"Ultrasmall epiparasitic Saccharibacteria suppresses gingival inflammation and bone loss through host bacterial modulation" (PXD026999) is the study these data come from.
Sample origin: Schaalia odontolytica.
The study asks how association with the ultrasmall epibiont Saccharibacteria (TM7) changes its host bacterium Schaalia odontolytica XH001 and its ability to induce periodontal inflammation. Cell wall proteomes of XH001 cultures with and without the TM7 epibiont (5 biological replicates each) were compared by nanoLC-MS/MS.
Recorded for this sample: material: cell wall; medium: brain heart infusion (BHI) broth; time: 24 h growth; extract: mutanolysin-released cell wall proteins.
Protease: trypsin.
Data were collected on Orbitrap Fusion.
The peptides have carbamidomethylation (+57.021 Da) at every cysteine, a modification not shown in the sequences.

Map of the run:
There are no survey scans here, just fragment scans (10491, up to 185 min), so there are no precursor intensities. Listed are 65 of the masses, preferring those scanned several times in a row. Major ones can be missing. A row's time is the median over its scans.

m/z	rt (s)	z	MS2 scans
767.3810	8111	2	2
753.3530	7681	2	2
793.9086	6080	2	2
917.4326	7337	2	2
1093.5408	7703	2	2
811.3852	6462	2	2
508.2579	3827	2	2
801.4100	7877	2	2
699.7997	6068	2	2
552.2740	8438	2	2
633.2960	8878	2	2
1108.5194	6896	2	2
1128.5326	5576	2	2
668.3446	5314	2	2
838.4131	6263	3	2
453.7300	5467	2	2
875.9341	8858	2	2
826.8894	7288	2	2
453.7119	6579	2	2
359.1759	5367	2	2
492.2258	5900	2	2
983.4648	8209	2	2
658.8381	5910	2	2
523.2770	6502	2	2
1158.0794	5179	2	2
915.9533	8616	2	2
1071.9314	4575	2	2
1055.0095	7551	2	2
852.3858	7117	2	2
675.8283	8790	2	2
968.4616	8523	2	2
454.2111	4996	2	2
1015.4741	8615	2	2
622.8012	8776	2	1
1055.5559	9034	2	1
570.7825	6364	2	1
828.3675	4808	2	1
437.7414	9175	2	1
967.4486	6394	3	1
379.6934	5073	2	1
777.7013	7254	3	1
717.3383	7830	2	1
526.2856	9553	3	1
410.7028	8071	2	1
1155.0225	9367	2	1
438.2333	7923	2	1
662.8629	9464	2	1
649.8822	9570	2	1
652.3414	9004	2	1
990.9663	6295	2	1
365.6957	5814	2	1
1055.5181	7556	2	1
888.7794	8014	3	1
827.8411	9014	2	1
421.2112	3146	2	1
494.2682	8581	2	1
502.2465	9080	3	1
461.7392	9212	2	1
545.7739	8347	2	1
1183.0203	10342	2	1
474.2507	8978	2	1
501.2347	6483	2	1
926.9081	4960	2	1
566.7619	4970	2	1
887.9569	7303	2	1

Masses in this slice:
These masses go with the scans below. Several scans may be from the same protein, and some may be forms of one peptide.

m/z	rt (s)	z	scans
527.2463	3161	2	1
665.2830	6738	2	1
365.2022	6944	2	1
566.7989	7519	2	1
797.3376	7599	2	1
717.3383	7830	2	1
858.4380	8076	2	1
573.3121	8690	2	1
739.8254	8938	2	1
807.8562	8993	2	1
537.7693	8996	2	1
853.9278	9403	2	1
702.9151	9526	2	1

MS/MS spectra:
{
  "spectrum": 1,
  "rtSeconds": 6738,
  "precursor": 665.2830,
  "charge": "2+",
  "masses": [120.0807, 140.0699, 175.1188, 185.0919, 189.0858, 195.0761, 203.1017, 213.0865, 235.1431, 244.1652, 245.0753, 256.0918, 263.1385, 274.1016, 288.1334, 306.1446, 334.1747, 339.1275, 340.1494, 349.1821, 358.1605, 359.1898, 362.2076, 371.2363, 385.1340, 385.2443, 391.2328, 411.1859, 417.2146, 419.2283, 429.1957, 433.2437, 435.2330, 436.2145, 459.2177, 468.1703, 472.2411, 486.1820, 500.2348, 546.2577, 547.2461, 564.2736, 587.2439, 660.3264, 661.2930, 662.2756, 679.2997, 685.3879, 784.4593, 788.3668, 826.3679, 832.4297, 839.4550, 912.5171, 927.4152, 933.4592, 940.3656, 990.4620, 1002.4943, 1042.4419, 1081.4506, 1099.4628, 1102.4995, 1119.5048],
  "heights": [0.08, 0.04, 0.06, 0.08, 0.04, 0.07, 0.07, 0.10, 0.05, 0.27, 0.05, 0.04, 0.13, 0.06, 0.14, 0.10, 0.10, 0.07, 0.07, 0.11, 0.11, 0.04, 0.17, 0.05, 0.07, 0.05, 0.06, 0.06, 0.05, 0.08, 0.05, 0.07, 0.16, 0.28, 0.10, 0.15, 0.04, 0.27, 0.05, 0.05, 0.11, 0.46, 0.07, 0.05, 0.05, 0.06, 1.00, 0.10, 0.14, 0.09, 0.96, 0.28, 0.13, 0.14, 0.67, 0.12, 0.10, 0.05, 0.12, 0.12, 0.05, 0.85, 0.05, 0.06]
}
Peaks accounted for: 175.1188 -> y1 +R | 349.1821 -> y3 +SS | 436.2145 -> y4 +S | 564.2736 -> y5 +Q | 679.2997 -> y6 +D | 340.1494 -> y6++ | 826.3679 -> y7 +F | 927.4152 -> y8 +T | 1042.4419 -> y9 +D | 1099.4628 -> y10 +G | 546.2577 -> y5-H2O | 547.2461 -> y5-NH3 | 661.2930 -> y6-H2O | 662.2756 -> y6-NH3 | 1081.4506 -> y10-H2O | 213.0865 -> b2-H2O | 385.1340 -> b4-H2O | 486.1820 -> b5-H2O | 203.1017 -> a2 | 256.0918 -> int. TGD-H2O | 274.1016 -> int. TGD | 120.0807 -> imm. F
Candidate: ETGDTFDQSSSR
ID confidence: very high, 99%
Source protein: Argininosuccinate synthase (argG, A0A0V8RT61)

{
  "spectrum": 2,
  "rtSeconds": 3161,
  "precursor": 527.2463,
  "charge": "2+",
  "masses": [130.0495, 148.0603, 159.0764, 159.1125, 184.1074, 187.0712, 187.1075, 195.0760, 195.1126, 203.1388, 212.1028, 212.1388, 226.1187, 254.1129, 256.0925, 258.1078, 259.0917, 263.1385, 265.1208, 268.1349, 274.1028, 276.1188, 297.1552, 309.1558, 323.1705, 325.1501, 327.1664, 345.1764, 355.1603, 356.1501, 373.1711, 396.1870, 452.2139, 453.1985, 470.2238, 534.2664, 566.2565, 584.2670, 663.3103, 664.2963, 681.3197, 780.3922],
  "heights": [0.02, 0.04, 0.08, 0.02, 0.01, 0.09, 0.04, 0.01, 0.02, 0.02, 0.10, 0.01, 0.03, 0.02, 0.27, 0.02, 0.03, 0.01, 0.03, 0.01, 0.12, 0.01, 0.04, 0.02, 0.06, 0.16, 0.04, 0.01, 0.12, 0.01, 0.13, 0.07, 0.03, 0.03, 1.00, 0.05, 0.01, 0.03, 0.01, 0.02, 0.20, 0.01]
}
Peaks accounted for: 148.0603 -> y1 +E | 276.1188 -> y2 +Q | 780.3922 -> y7 | 187.0712 -> b2 +DA | 274.1028 -> b3 +S | 373.1711 -> b4 +V | 470.2238 -> b5 +P | 584.2670 -> b6 +N | 681.3197 -> b7 +P | 130.0495 -> y1-H2O | 258.1078 -> y2-H2O | 259.0917 -> y2-NH3 | 453.1985 -> y4-NH3 | 256.0925 -> b3-H2O | 355.1603 -> b4-H2O | 452.2139 -> b5-H2O | 566.2565 -> b6-H2O | 663.3103 -> b7-H2O | 664.2963 -> b7-NH3 | 159.0764 -> a2 | 345.1764 -> a4 | 159.1125 -> int. SV-CO | 184.1074 -> int. PN-CO | 187.1075 -> int. SV | 195.1126 -> int. PP | 212.1028 -> int. PN | 226.1187 -> int. PQ | 309.1558 -> int. PNP | 323.1705 -> int. PPQ | 534.2664 -> int. PNPPQ
Candidate: DASVPNPPQE
ID confidence: very high, 99%
Source protein: Flotillin (APY09_01410, A0A0V8S025)

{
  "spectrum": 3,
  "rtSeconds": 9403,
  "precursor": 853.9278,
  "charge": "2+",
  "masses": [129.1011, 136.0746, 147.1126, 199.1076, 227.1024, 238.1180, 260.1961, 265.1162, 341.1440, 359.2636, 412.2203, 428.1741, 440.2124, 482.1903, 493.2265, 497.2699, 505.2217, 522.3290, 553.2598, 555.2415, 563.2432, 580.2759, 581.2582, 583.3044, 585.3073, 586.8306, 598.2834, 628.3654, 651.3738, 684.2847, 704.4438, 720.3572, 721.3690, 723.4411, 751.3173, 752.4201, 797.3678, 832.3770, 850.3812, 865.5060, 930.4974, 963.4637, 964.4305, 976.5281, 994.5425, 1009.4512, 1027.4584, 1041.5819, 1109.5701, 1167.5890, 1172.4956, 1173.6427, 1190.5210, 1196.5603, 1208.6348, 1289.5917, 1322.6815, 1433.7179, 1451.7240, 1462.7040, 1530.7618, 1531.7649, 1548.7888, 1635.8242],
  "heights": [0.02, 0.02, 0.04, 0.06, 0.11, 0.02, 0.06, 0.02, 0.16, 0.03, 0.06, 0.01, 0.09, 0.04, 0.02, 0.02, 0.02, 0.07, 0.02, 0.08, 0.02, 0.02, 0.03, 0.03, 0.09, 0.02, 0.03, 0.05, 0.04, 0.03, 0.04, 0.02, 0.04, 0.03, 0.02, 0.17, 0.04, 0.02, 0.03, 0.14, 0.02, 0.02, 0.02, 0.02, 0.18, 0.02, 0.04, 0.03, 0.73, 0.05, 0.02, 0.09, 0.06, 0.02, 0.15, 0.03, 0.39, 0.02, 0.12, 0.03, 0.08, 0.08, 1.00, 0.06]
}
Peaks accounted for: 147.1126 -> y1 +K | 260.1961 -> y2 +I | 359.2636 -> y3 +V | 522.3290 -> y4 +Y | 651.3738 -> y5 +E | 752.4201 -> y6 +T | 865.5060 -> y7 +I | 994.5425 -> y8 +E | 1109.5701 -> y9 +D | 1208.6348 -> y10 +V | 1322.6815 -> y11 +N | 1451.7240 -> y12 +E | 1548.7888 -> y13 +P | 1635.8242 -> y14 +S | 598.2834 -> b6 | 129.1011 -> y1-H2O | 976.5281 -> y8-H2O | 1433.7179 -> y12-H2O | 1530.7618 -> y13-H2O | 1531.7649 -> y13-NH3 | 238.1180 -> b3-H2O | 482.1903 -> b5-NH3 | 580.2759 -> b6-H2O | 581.2582 -> b6-NH3 | 199.1076 -> int. PE-CO | 227.1024 -> int. PE | 341.1440 -> int. PEN | 428.1741 -> int. SPEN | 440.2124 -> int. PENV | 493.2265 -> int. TEYV | 555.2415 -> int. PENVD | 684.2847 -> int. PENVDE | 136.0746 -> imm. Y
Candidate: ASPENVDEITEYVIK
ID confidence: very high, 99%
Source protein: tRNA-(Ms[2]io[6]A)-hydroxylase (APY09_05330, A0A0V8RSH0)

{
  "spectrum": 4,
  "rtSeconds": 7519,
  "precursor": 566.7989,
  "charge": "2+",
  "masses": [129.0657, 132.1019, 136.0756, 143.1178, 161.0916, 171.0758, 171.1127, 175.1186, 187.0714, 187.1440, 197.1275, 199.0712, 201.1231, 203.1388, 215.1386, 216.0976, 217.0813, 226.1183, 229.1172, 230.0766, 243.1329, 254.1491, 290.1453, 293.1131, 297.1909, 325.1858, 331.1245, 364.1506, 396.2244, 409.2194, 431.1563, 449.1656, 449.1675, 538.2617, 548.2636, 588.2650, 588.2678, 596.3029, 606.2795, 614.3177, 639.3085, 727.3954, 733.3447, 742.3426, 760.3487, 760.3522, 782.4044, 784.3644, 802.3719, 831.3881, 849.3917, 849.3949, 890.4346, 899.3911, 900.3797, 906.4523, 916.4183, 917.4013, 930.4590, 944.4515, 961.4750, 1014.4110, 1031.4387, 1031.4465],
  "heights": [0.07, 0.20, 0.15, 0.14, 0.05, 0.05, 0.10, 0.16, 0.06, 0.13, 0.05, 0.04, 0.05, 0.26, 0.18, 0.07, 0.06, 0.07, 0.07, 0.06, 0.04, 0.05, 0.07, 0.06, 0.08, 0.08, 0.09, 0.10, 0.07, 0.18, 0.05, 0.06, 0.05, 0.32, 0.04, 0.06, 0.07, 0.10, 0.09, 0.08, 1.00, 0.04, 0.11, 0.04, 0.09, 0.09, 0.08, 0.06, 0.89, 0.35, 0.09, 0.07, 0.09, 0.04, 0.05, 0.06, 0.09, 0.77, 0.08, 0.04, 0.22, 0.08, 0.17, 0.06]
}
Peaks accounted for: 132.1019 -> y1 +L | 203.1388 -> y2 +A | 727.3954 -> y8 | 243.1329 -> b2 +EI | 606.2795 -> b5 +YEA | 760.3522 -> b7 +PG | 831.3881 -> b8 +A | 930.4590 -> b9 +V | 588.2650 -> b5-H2O | 742.3426 -> b7-H2O | 215.1386 -> a2 | 136.0756 -> imm. Y
Candidate: EIYEAPGAVAL
ID confidence: very high, 99%
Source protein: Argininosuccinate synthase (argG, A0A0V8RT61)

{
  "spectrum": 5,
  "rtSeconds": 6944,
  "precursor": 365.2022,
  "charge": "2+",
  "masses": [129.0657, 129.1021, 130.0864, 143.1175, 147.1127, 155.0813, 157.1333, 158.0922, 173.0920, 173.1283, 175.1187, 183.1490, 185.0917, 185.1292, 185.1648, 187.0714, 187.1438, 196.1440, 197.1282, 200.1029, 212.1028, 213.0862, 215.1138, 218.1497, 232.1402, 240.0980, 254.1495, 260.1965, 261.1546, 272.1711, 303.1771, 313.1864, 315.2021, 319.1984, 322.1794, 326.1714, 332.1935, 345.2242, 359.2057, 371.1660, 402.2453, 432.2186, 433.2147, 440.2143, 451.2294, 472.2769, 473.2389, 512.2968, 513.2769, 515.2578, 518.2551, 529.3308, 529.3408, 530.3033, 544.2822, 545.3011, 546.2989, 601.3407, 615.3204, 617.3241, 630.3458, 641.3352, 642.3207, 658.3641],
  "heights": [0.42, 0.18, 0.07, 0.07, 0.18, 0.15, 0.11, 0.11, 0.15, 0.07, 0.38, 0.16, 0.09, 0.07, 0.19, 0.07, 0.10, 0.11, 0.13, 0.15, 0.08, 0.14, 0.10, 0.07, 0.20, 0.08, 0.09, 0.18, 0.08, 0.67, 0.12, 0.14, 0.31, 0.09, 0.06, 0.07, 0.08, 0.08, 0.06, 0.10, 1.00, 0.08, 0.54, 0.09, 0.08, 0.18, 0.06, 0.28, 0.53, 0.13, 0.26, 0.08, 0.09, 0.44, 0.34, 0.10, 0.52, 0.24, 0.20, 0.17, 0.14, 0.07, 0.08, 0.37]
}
Peaks accounted for: 175.1187 -> y1 +R | 232.1402 -> y2 +G | 345.2242 -> y3 +I | 402.2453 -> y4 +G | 530.3033 -> y5 +Q | 601.3407 -> y6 +A | 658.3641 -> y7 +G | 129.0657 -> b2 +AG | 200.1029 -> b3 +A | 158.0922 -> y1-NH3 | 215.1138 -> y2-NH3 | 513.2769 -> y5-NH3 | 641.3352 -> y7-NH3
Candidate: AGAQGIGR
ID confidence: high, 90%
Source protein: Argininosuccinate synthase (argG, A0A0V8RT61)

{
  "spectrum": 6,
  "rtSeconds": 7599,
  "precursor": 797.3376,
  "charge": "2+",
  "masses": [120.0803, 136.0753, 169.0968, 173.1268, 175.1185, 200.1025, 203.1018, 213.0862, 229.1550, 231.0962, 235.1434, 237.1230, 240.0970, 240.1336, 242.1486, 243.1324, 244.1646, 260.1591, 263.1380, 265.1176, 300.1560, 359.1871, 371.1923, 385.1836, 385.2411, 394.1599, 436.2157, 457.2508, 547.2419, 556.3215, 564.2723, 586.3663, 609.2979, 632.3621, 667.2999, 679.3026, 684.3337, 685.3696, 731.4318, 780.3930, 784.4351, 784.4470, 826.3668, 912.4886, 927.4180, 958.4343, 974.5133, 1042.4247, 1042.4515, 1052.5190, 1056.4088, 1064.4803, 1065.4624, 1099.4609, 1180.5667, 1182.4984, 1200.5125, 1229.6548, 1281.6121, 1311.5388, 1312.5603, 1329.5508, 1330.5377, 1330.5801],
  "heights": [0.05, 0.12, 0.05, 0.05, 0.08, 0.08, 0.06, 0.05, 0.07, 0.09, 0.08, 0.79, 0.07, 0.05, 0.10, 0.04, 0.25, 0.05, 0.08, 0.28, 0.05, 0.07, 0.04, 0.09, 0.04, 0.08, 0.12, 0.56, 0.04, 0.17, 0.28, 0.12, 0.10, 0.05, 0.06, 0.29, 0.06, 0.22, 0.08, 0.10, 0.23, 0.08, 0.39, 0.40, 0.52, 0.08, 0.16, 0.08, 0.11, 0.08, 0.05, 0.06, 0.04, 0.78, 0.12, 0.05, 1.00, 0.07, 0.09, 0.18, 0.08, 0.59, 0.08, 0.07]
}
Against scan 1, the neutral mass is about 264.11 Da heavier. Shared peaks include that scan's y1, y4, y5, y6, y7, y8 and y10.
Peaks accounted for: 175.1185 -> y1 +R | 436.2157 -> y4 +SSS | 564.2723 -> y5 +Q | 679.3026 -> y6 +D | 826.3668 -> y7 +F | 927.4180 -> y8 +T | 1099.4609 -> y10 +GD | 1200.5125 -> y11 +T | 1329.5508 -> y12 +E | 265.1176 -> b2 +TY | 394.1599 -> b3 +E | 547.2419 -> y5-NH3 | 1182.4984 -> y11-H2O | 1311.5388 -> y12-H2O | 237.1230 -> a2 | 203.1018 -> int. ET-CO | 213.0862 -> int. ET-H2O | 231.0962 -> int. ET | 120.0803 -> imm. F | 136.0753 -> imm. Y
Candidate: TYETGDTFDQSSSR
ID confidence: very high, 99%
Source protein: Argininosuccinate synthase (argG, A0A0V8RT61)

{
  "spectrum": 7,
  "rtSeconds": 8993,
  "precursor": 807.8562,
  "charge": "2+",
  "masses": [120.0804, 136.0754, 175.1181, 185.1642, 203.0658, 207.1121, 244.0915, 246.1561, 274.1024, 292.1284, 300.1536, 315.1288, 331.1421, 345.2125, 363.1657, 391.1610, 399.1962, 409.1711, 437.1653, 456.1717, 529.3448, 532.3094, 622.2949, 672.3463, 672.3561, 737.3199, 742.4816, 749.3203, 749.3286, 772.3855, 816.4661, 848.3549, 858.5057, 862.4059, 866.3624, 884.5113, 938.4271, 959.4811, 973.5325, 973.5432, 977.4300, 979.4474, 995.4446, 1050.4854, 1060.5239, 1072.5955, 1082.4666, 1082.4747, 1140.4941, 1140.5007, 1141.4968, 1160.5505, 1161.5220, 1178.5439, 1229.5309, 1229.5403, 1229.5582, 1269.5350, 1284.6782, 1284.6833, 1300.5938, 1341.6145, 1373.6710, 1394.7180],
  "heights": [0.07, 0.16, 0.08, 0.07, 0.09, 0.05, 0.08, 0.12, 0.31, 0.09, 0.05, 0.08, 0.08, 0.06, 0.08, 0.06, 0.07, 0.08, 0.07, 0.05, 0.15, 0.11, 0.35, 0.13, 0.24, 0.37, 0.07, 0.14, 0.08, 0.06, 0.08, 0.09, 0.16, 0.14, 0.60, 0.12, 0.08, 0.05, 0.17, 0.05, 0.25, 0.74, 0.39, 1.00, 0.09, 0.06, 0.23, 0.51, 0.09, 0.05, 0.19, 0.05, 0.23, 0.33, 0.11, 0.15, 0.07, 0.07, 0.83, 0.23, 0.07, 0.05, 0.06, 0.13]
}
Peaks accounted for: 175.1181 -> y1 +R | 246.1561 -> y2 +A | 938.4271 -> y8 | 995.4446 -> y9 +G | 1082.4747 -> y10 +S | 1229.5403 -> y11 +F | 1300.5938 -> y12 +A | 315.1288 -> b4 | 977.4300 -> y9-H2O | 120.0804 -> imm. F | 136.0754 -> imm. Y
Candidate: AAGDAFSGAYDDLDAR
ID confidence: high, 90%
Source protein: tRNA-(Ms[2]io[6]A)-hydroxylase (APY09_05330, A0A0V8RSH0)

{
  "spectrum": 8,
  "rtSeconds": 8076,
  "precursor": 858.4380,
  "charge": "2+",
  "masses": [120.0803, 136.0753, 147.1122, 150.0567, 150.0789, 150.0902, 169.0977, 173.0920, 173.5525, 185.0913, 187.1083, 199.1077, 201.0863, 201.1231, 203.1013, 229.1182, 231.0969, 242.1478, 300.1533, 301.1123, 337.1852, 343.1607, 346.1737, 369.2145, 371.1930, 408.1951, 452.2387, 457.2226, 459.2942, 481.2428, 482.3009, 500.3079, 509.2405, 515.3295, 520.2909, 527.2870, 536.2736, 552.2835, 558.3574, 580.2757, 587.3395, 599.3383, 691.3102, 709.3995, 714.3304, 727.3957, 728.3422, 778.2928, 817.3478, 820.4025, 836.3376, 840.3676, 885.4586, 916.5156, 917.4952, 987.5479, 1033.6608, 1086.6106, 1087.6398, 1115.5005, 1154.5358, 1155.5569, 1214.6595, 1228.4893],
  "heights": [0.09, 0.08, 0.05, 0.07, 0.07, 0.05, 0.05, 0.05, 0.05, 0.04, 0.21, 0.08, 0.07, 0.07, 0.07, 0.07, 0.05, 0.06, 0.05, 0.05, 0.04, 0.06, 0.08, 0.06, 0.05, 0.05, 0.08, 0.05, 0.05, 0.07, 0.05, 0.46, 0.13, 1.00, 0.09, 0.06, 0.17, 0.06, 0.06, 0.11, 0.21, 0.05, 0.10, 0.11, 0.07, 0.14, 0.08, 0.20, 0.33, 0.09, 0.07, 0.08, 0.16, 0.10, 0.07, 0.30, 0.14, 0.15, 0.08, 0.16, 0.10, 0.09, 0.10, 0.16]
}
Peaks accounted for: 147.1122 -> y1 +K | 459.2942 -> y4 +IAQ | 916.5156 -> y8 | 987.5479 -> y9 +A | 1086.6106 -> y10 +V | 1214.6595 -> y11 +Q | 201.0863 -> b2 +EA | 599.3383 -> y11-NH3++ | 173.0920 -> a2
Candidate: EANDAQVASQLEIAQK isolated at M+1
ID confidence: high, 85%
Source protein: Flotillin (APY09_01410, A0A0V8S025)

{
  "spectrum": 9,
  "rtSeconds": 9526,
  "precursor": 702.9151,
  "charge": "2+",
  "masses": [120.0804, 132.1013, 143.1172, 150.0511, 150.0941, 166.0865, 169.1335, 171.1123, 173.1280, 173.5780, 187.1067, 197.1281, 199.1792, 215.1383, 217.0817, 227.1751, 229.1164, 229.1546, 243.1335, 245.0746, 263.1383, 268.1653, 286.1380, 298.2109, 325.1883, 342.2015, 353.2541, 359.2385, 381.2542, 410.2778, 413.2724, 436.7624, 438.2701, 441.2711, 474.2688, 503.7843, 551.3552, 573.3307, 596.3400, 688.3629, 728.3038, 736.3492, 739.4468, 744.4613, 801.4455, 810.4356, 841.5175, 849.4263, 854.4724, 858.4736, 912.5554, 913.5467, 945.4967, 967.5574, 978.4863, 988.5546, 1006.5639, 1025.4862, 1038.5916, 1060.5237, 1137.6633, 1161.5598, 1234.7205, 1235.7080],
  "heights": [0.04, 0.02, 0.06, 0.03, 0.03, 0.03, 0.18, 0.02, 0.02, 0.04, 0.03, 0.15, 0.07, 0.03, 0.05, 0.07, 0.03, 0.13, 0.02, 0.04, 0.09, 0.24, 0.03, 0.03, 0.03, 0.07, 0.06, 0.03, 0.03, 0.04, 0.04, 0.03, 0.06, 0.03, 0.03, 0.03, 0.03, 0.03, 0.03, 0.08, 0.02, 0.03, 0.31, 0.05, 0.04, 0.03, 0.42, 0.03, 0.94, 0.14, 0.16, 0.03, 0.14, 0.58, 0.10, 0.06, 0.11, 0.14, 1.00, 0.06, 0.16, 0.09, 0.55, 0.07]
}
Peaks accounted for: 132.1013 -> y1 +L | 229.1546 -> y2 +P | 739.4468 -> y7 | 854.4724 -> y8 +D | 967.5574 -> y9 +I | 1038.5916 -> y10 +A | 1137.6633 -> y11 +V | 1234.7205 -> y12 +P | 171.1123 -> b2 +GI | 268.1653 -> b3 +P | 438.2701 -> b5 +VA | 551.3552 -> b6 +I | 143.1172 -> a2 | 410.2778 -> a5 | 169.1335 -> int. PV-CO | 197.1281 -> int. PV | 229.1164 -> int. ID | 286.1380 -> int. IDG
Candidate: GIPVAIDGRPVTPL
ID confidence: very high, 99%
Source protein: Argininosuccinate synthase (argG, A0A0V8RT61)

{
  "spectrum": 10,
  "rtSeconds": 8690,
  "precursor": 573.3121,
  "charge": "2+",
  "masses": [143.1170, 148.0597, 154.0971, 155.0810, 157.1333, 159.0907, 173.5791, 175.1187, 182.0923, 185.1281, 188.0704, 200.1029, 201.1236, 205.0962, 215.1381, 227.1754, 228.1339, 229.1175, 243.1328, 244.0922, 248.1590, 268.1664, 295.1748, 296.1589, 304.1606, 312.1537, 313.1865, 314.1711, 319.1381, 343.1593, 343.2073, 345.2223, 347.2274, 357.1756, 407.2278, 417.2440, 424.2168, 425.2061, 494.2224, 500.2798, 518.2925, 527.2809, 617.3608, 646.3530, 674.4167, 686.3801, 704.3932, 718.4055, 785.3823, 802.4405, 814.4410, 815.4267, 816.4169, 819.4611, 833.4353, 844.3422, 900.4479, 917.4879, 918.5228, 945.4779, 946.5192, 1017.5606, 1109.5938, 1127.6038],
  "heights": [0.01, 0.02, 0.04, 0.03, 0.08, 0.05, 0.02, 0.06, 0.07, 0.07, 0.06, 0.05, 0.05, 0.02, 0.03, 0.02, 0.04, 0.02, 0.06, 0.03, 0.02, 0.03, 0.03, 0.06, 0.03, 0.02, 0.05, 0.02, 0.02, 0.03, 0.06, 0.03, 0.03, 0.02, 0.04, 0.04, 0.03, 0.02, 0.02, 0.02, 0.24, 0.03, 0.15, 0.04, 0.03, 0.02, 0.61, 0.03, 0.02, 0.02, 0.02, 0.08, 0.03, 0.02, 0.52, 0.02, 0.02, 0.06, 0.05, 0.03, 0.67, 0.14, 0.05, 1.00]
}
Peaks accounted for: 175.1187 -> y1 +R | 304.1606 -> y2 +E | 417.2440 -> y3 +L | 518.2925 -> y4 +T | 617.3608 -> y5 +V | 704.3932 -> y6 +S | 833.4353 -> y7 +E | 946.5192 -> y8 +L | 1017.5606 -> y9 +A | 200.1029 -> b2 +QA | 313.1865 -> b3 +L | 500.2798 -> y4-H2O | 686.3801 -> y6-H2O | 815.4267 -> y7-H2O | 182.0923 -> b2-H2O | 295.1748 -> b3-H2O | 296.1589 -> b3-NH3 | 424.2168 -> b4-H2O | 425.2061 -> b4-NH3 | 157.1333 -> int. AL-CO | 185.1281 -> int. AL | 201.1236 -> int. VT | 215.1381 -> int. TL | 243.1328 -> int. LE | 314.1711 -> int. ALE
Candidate: QALESVTLER
ID confidence: very high, 99%
Source protein: Argininosuccinate synthase (argG, A0A0V8RT61)

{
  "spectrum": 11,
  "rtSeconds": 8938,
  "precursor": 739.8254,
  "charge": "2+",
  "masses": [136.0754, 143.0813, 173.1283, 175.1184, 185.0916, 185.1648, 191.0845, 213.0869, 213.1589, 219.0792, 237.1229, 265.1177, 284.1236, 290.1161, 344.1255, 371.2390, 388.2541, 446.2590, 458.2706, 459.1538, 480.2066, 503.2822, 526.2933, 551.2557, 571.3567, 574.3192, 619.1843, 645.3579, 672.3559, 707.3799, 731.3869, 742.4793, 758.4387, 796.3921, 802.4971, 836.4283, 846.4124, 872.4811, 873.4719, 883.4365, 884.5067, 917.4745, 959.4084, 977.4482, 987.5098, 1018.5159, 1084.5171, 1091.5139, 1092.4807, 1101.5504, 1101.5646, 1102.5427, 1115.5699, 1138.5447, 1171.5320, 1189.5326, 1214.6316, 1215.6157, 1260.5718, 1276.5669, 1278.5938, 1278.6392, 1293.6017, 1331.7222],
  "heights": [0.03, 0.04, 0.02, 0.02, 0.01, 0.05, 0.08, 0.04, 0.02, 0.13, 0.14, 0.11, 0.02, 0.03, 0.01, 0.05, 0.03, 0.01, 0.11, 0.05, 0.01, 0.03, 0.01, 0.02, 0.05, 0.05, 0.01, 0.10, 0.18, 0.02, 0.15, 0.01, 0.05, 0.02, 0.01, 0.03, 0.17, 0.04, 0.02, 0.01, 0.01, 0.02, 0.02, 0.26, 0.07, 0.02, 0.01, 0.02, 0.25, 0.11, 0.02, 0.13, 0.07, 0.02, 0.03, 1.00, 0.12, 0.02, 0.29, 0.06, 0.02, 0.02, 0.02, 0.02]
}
Peaks accounted for: 175.1184 -> y1 +R | 371.2390 -> y3 +PV | 458.2706 -> y4 +S | 571.3567 -> y5 +I | 731.3869 -> y6 +C | 846.4124 -> y7 +D | 977.4482 -> y8 +M | 1092.4807 -> y9 +D | 1189.5326 -> y10 +P | 1260.5718 -> y11 +A | 219.0792 -> b2 +SM | 290.1161 -> b3 +A | 191.0845 -> a2 | 185.0916 -> int. SP | 213.0869 -> int. PD | 284.1236 -> int. APD | 344.1255 -> int. PDM | 459.1538 -> int. PDMD | 619.1843 -> int. PDMDC
Candidate: SMAPDMDCISPVR
ID confidence: very high, 99%
Source protein: Argininosuccinate synthase (argG, A0A0V8RT61)

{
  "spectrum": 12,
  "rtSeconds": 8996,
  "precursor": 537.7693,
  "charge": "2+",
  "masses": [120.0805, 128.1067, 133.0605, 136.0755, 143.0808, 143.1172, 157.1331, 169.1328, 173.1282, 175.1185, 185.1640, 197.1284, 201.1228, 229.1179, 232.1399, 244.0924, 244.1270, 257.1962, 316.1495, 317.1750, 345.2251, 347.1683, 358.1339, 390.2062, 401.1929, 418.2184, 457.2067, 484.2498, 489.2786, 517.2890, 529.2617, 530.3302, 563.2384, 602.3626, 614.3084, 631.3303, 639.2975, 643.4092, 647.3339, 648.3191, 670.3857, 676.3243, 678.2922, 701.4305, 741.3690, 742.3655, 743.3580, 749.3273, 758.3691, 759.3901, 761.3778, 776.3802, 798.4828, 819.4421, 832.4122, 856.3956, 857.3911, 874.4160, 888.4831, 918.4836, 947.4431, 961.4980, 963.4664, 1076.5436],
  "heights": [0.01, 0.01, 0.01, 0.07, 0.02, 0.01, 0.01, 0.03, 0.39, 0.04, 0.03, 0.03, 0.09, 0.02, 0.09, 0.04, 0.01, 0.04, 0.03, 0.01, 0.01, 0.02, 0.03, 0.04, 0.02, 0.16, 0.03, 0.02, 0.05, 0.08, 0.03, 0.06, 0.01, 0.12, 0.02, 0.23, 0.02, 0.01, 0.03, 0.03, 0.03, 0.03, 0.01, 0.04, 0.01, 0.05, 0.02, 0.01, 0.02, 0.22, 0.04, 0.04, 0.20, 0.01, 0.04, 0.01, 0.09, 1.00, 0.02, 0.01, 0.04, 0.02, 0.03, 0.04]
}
Peaks accounted for: 175.1185 -> y1 +R | 232.1399 -> y2 +G | 418.2184 -> y3 +W | 517.2890 -> y4 +V | 631.3303 -> y5 +N | 759.3901 -> y6 +Q | 874.4160 -> y7 +D | 201.1228 -> b2 +SI | 316.1495 -> b3 +D | 401.1929 -> y3-NH3 | 614.3084 -> y5-NH3 | 742.3655 -> y6-NH3 | 857.3911 -> y7-NH3 | 173.1282 -> a2 | 229.1179 -> int. ID | 244.0924 -> int. DQ | 358.1339 -> int. DQN | 457.2067 -> int. DQNV
Candidate: SIDQNVWGR
ID confidence: very high, 99%
Source protein: Argininosuccinate synthase (argG, A0A0V8RT61)

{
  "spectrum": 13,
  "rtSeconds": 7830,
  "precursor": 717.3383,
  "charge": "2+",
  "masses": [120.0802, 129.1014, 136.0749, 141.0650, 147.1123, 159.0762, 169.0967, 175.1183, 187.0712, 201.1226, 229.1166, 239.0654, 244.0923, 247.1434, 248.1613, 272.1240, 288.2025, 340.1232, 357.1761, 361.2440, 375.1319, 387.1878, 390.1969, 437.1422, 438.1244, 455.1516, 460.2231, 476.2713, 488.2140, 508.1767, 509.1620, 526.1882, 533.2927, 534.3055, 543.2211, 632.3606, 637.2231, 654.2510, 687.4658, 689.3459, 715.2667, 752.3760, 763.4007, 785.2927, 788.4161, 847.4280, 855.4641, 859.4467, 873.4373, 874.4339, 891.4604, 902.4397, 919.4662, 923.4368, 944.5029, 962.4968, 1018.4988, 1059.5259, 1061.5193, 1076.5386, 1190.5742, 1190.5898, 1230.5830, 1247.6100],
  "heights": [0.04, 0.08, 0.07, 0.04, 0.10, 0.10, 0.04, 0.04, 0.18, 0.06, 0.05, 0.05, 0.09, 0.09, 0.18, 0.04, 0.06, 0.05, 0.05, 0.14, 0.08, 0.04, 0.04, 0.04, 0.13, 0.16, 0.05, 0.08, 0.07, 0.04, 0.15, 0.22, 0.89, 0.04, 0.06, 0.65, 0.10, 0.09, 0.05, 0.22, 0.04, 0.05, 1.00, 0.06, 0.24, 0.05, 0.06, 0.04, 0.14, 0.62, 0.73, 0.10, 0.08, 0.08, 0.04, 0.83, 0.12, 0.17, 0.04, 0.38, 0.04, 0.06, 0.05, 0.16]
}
Peaks accounted for: 147.1123 -> y1 +K | 248.1613 -> y2 +T | 361.2440 -> y3 +I | 476.2713 -> y4 +D | 533.2927 -> y5 +G | 632.3606 -> y6 +V | 763.4007 -> y7 +M | 891.4604 -> y8 +Q | 962.4968 -> y9 +A | 1076.5386 -> y10 +N | 1190.5898 -> y11 +N | 1247.6100 -> y12 +G | 187.0712 -> b2 +GE | 244.0923 -> b3 +G | 543.2211 -> b6 +NNA | 129.1014 -> y1-H2O | 874.4339 -> y8-NH3 | 1230.5830 -> y12-NH3 | 340.1232 -> b4-H2O | 455.1516 -> b5-NH3 | 526.1882 -> b6-NH3 | 654.2510 -> b7-NH3 | 785.2927 -> b8-NH3 | 159.0762 -> a2 | 201.1226 -> int. DI-CO | 229.1166 -> int. DI | 272.1240 -> int. VGD | 387.1878 -> int. GDIT
Candidate: GEGNNAQMVGDITK
ID confidence: very high, 99%
Source protein: Flotillin (APY09_01410, A0A0V8S025)

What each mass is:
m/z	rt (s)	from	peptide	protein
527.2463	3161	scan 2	DASVPNPPQE	Flotillin (A0A0V8S025)
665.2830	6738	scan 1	ETGDTFDQSSSR	argG
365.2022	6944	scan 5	AGAQGIGR	argG
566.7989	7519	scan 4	EIYEAPGAVAL	argG
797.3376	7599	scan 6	TYETGDTFDQSSSR	argG
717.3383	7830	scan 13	GEGNNAQMVGDITK	Flotillin (A0A0V8S025)
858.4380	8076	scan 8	EANDAQVASQLEIAQK isolated at M+1	Flotillin (A0A0V8S025)
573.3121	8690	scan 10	QALESVTLER	argG
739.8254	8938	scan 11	SMAPDMDCISPVR	argG
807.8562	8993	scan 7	AAGDAFSGAYDDLDAR	tRNA-(Ms[2]io[6]A)-hydroxylase (A0A0V8RSH0)
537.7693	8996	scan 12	SIDQNVWGR	argG
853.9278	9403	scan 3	ASPENVDEITEYVIK	tRNA-(Ms[2]io[6]A)-hydroxylase (A0A0V8RSH0)
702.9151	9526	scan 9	GIPVAIDGRPVTPL	argG

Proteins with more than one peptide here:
- Scans 1, 4, 5, 6, 9, 10, 11 and 12: 8 peptides of Argininosuccinate synthase (argG, A0A0V8RT61). These scans cover residues 136-148, 177-185, 226-239, 249-256, 271-281, 286-295 and 367-380 of its 406 residues.
- Scans 2, 8 and 13: 3 peptides of Flotillin (APY09_01410, A0A0V8S025). These scans cover residues 220-235, 423-436 and 480-489 of its 489 residues.
- Scans 3 and 7: 2 peptides of tRNA-(Ms[2]io[6]A)-hydroxylase (APY09_05330, A0A0V8RSH0). These scans cover residues 73-88 and 182-196 of its 209 residues.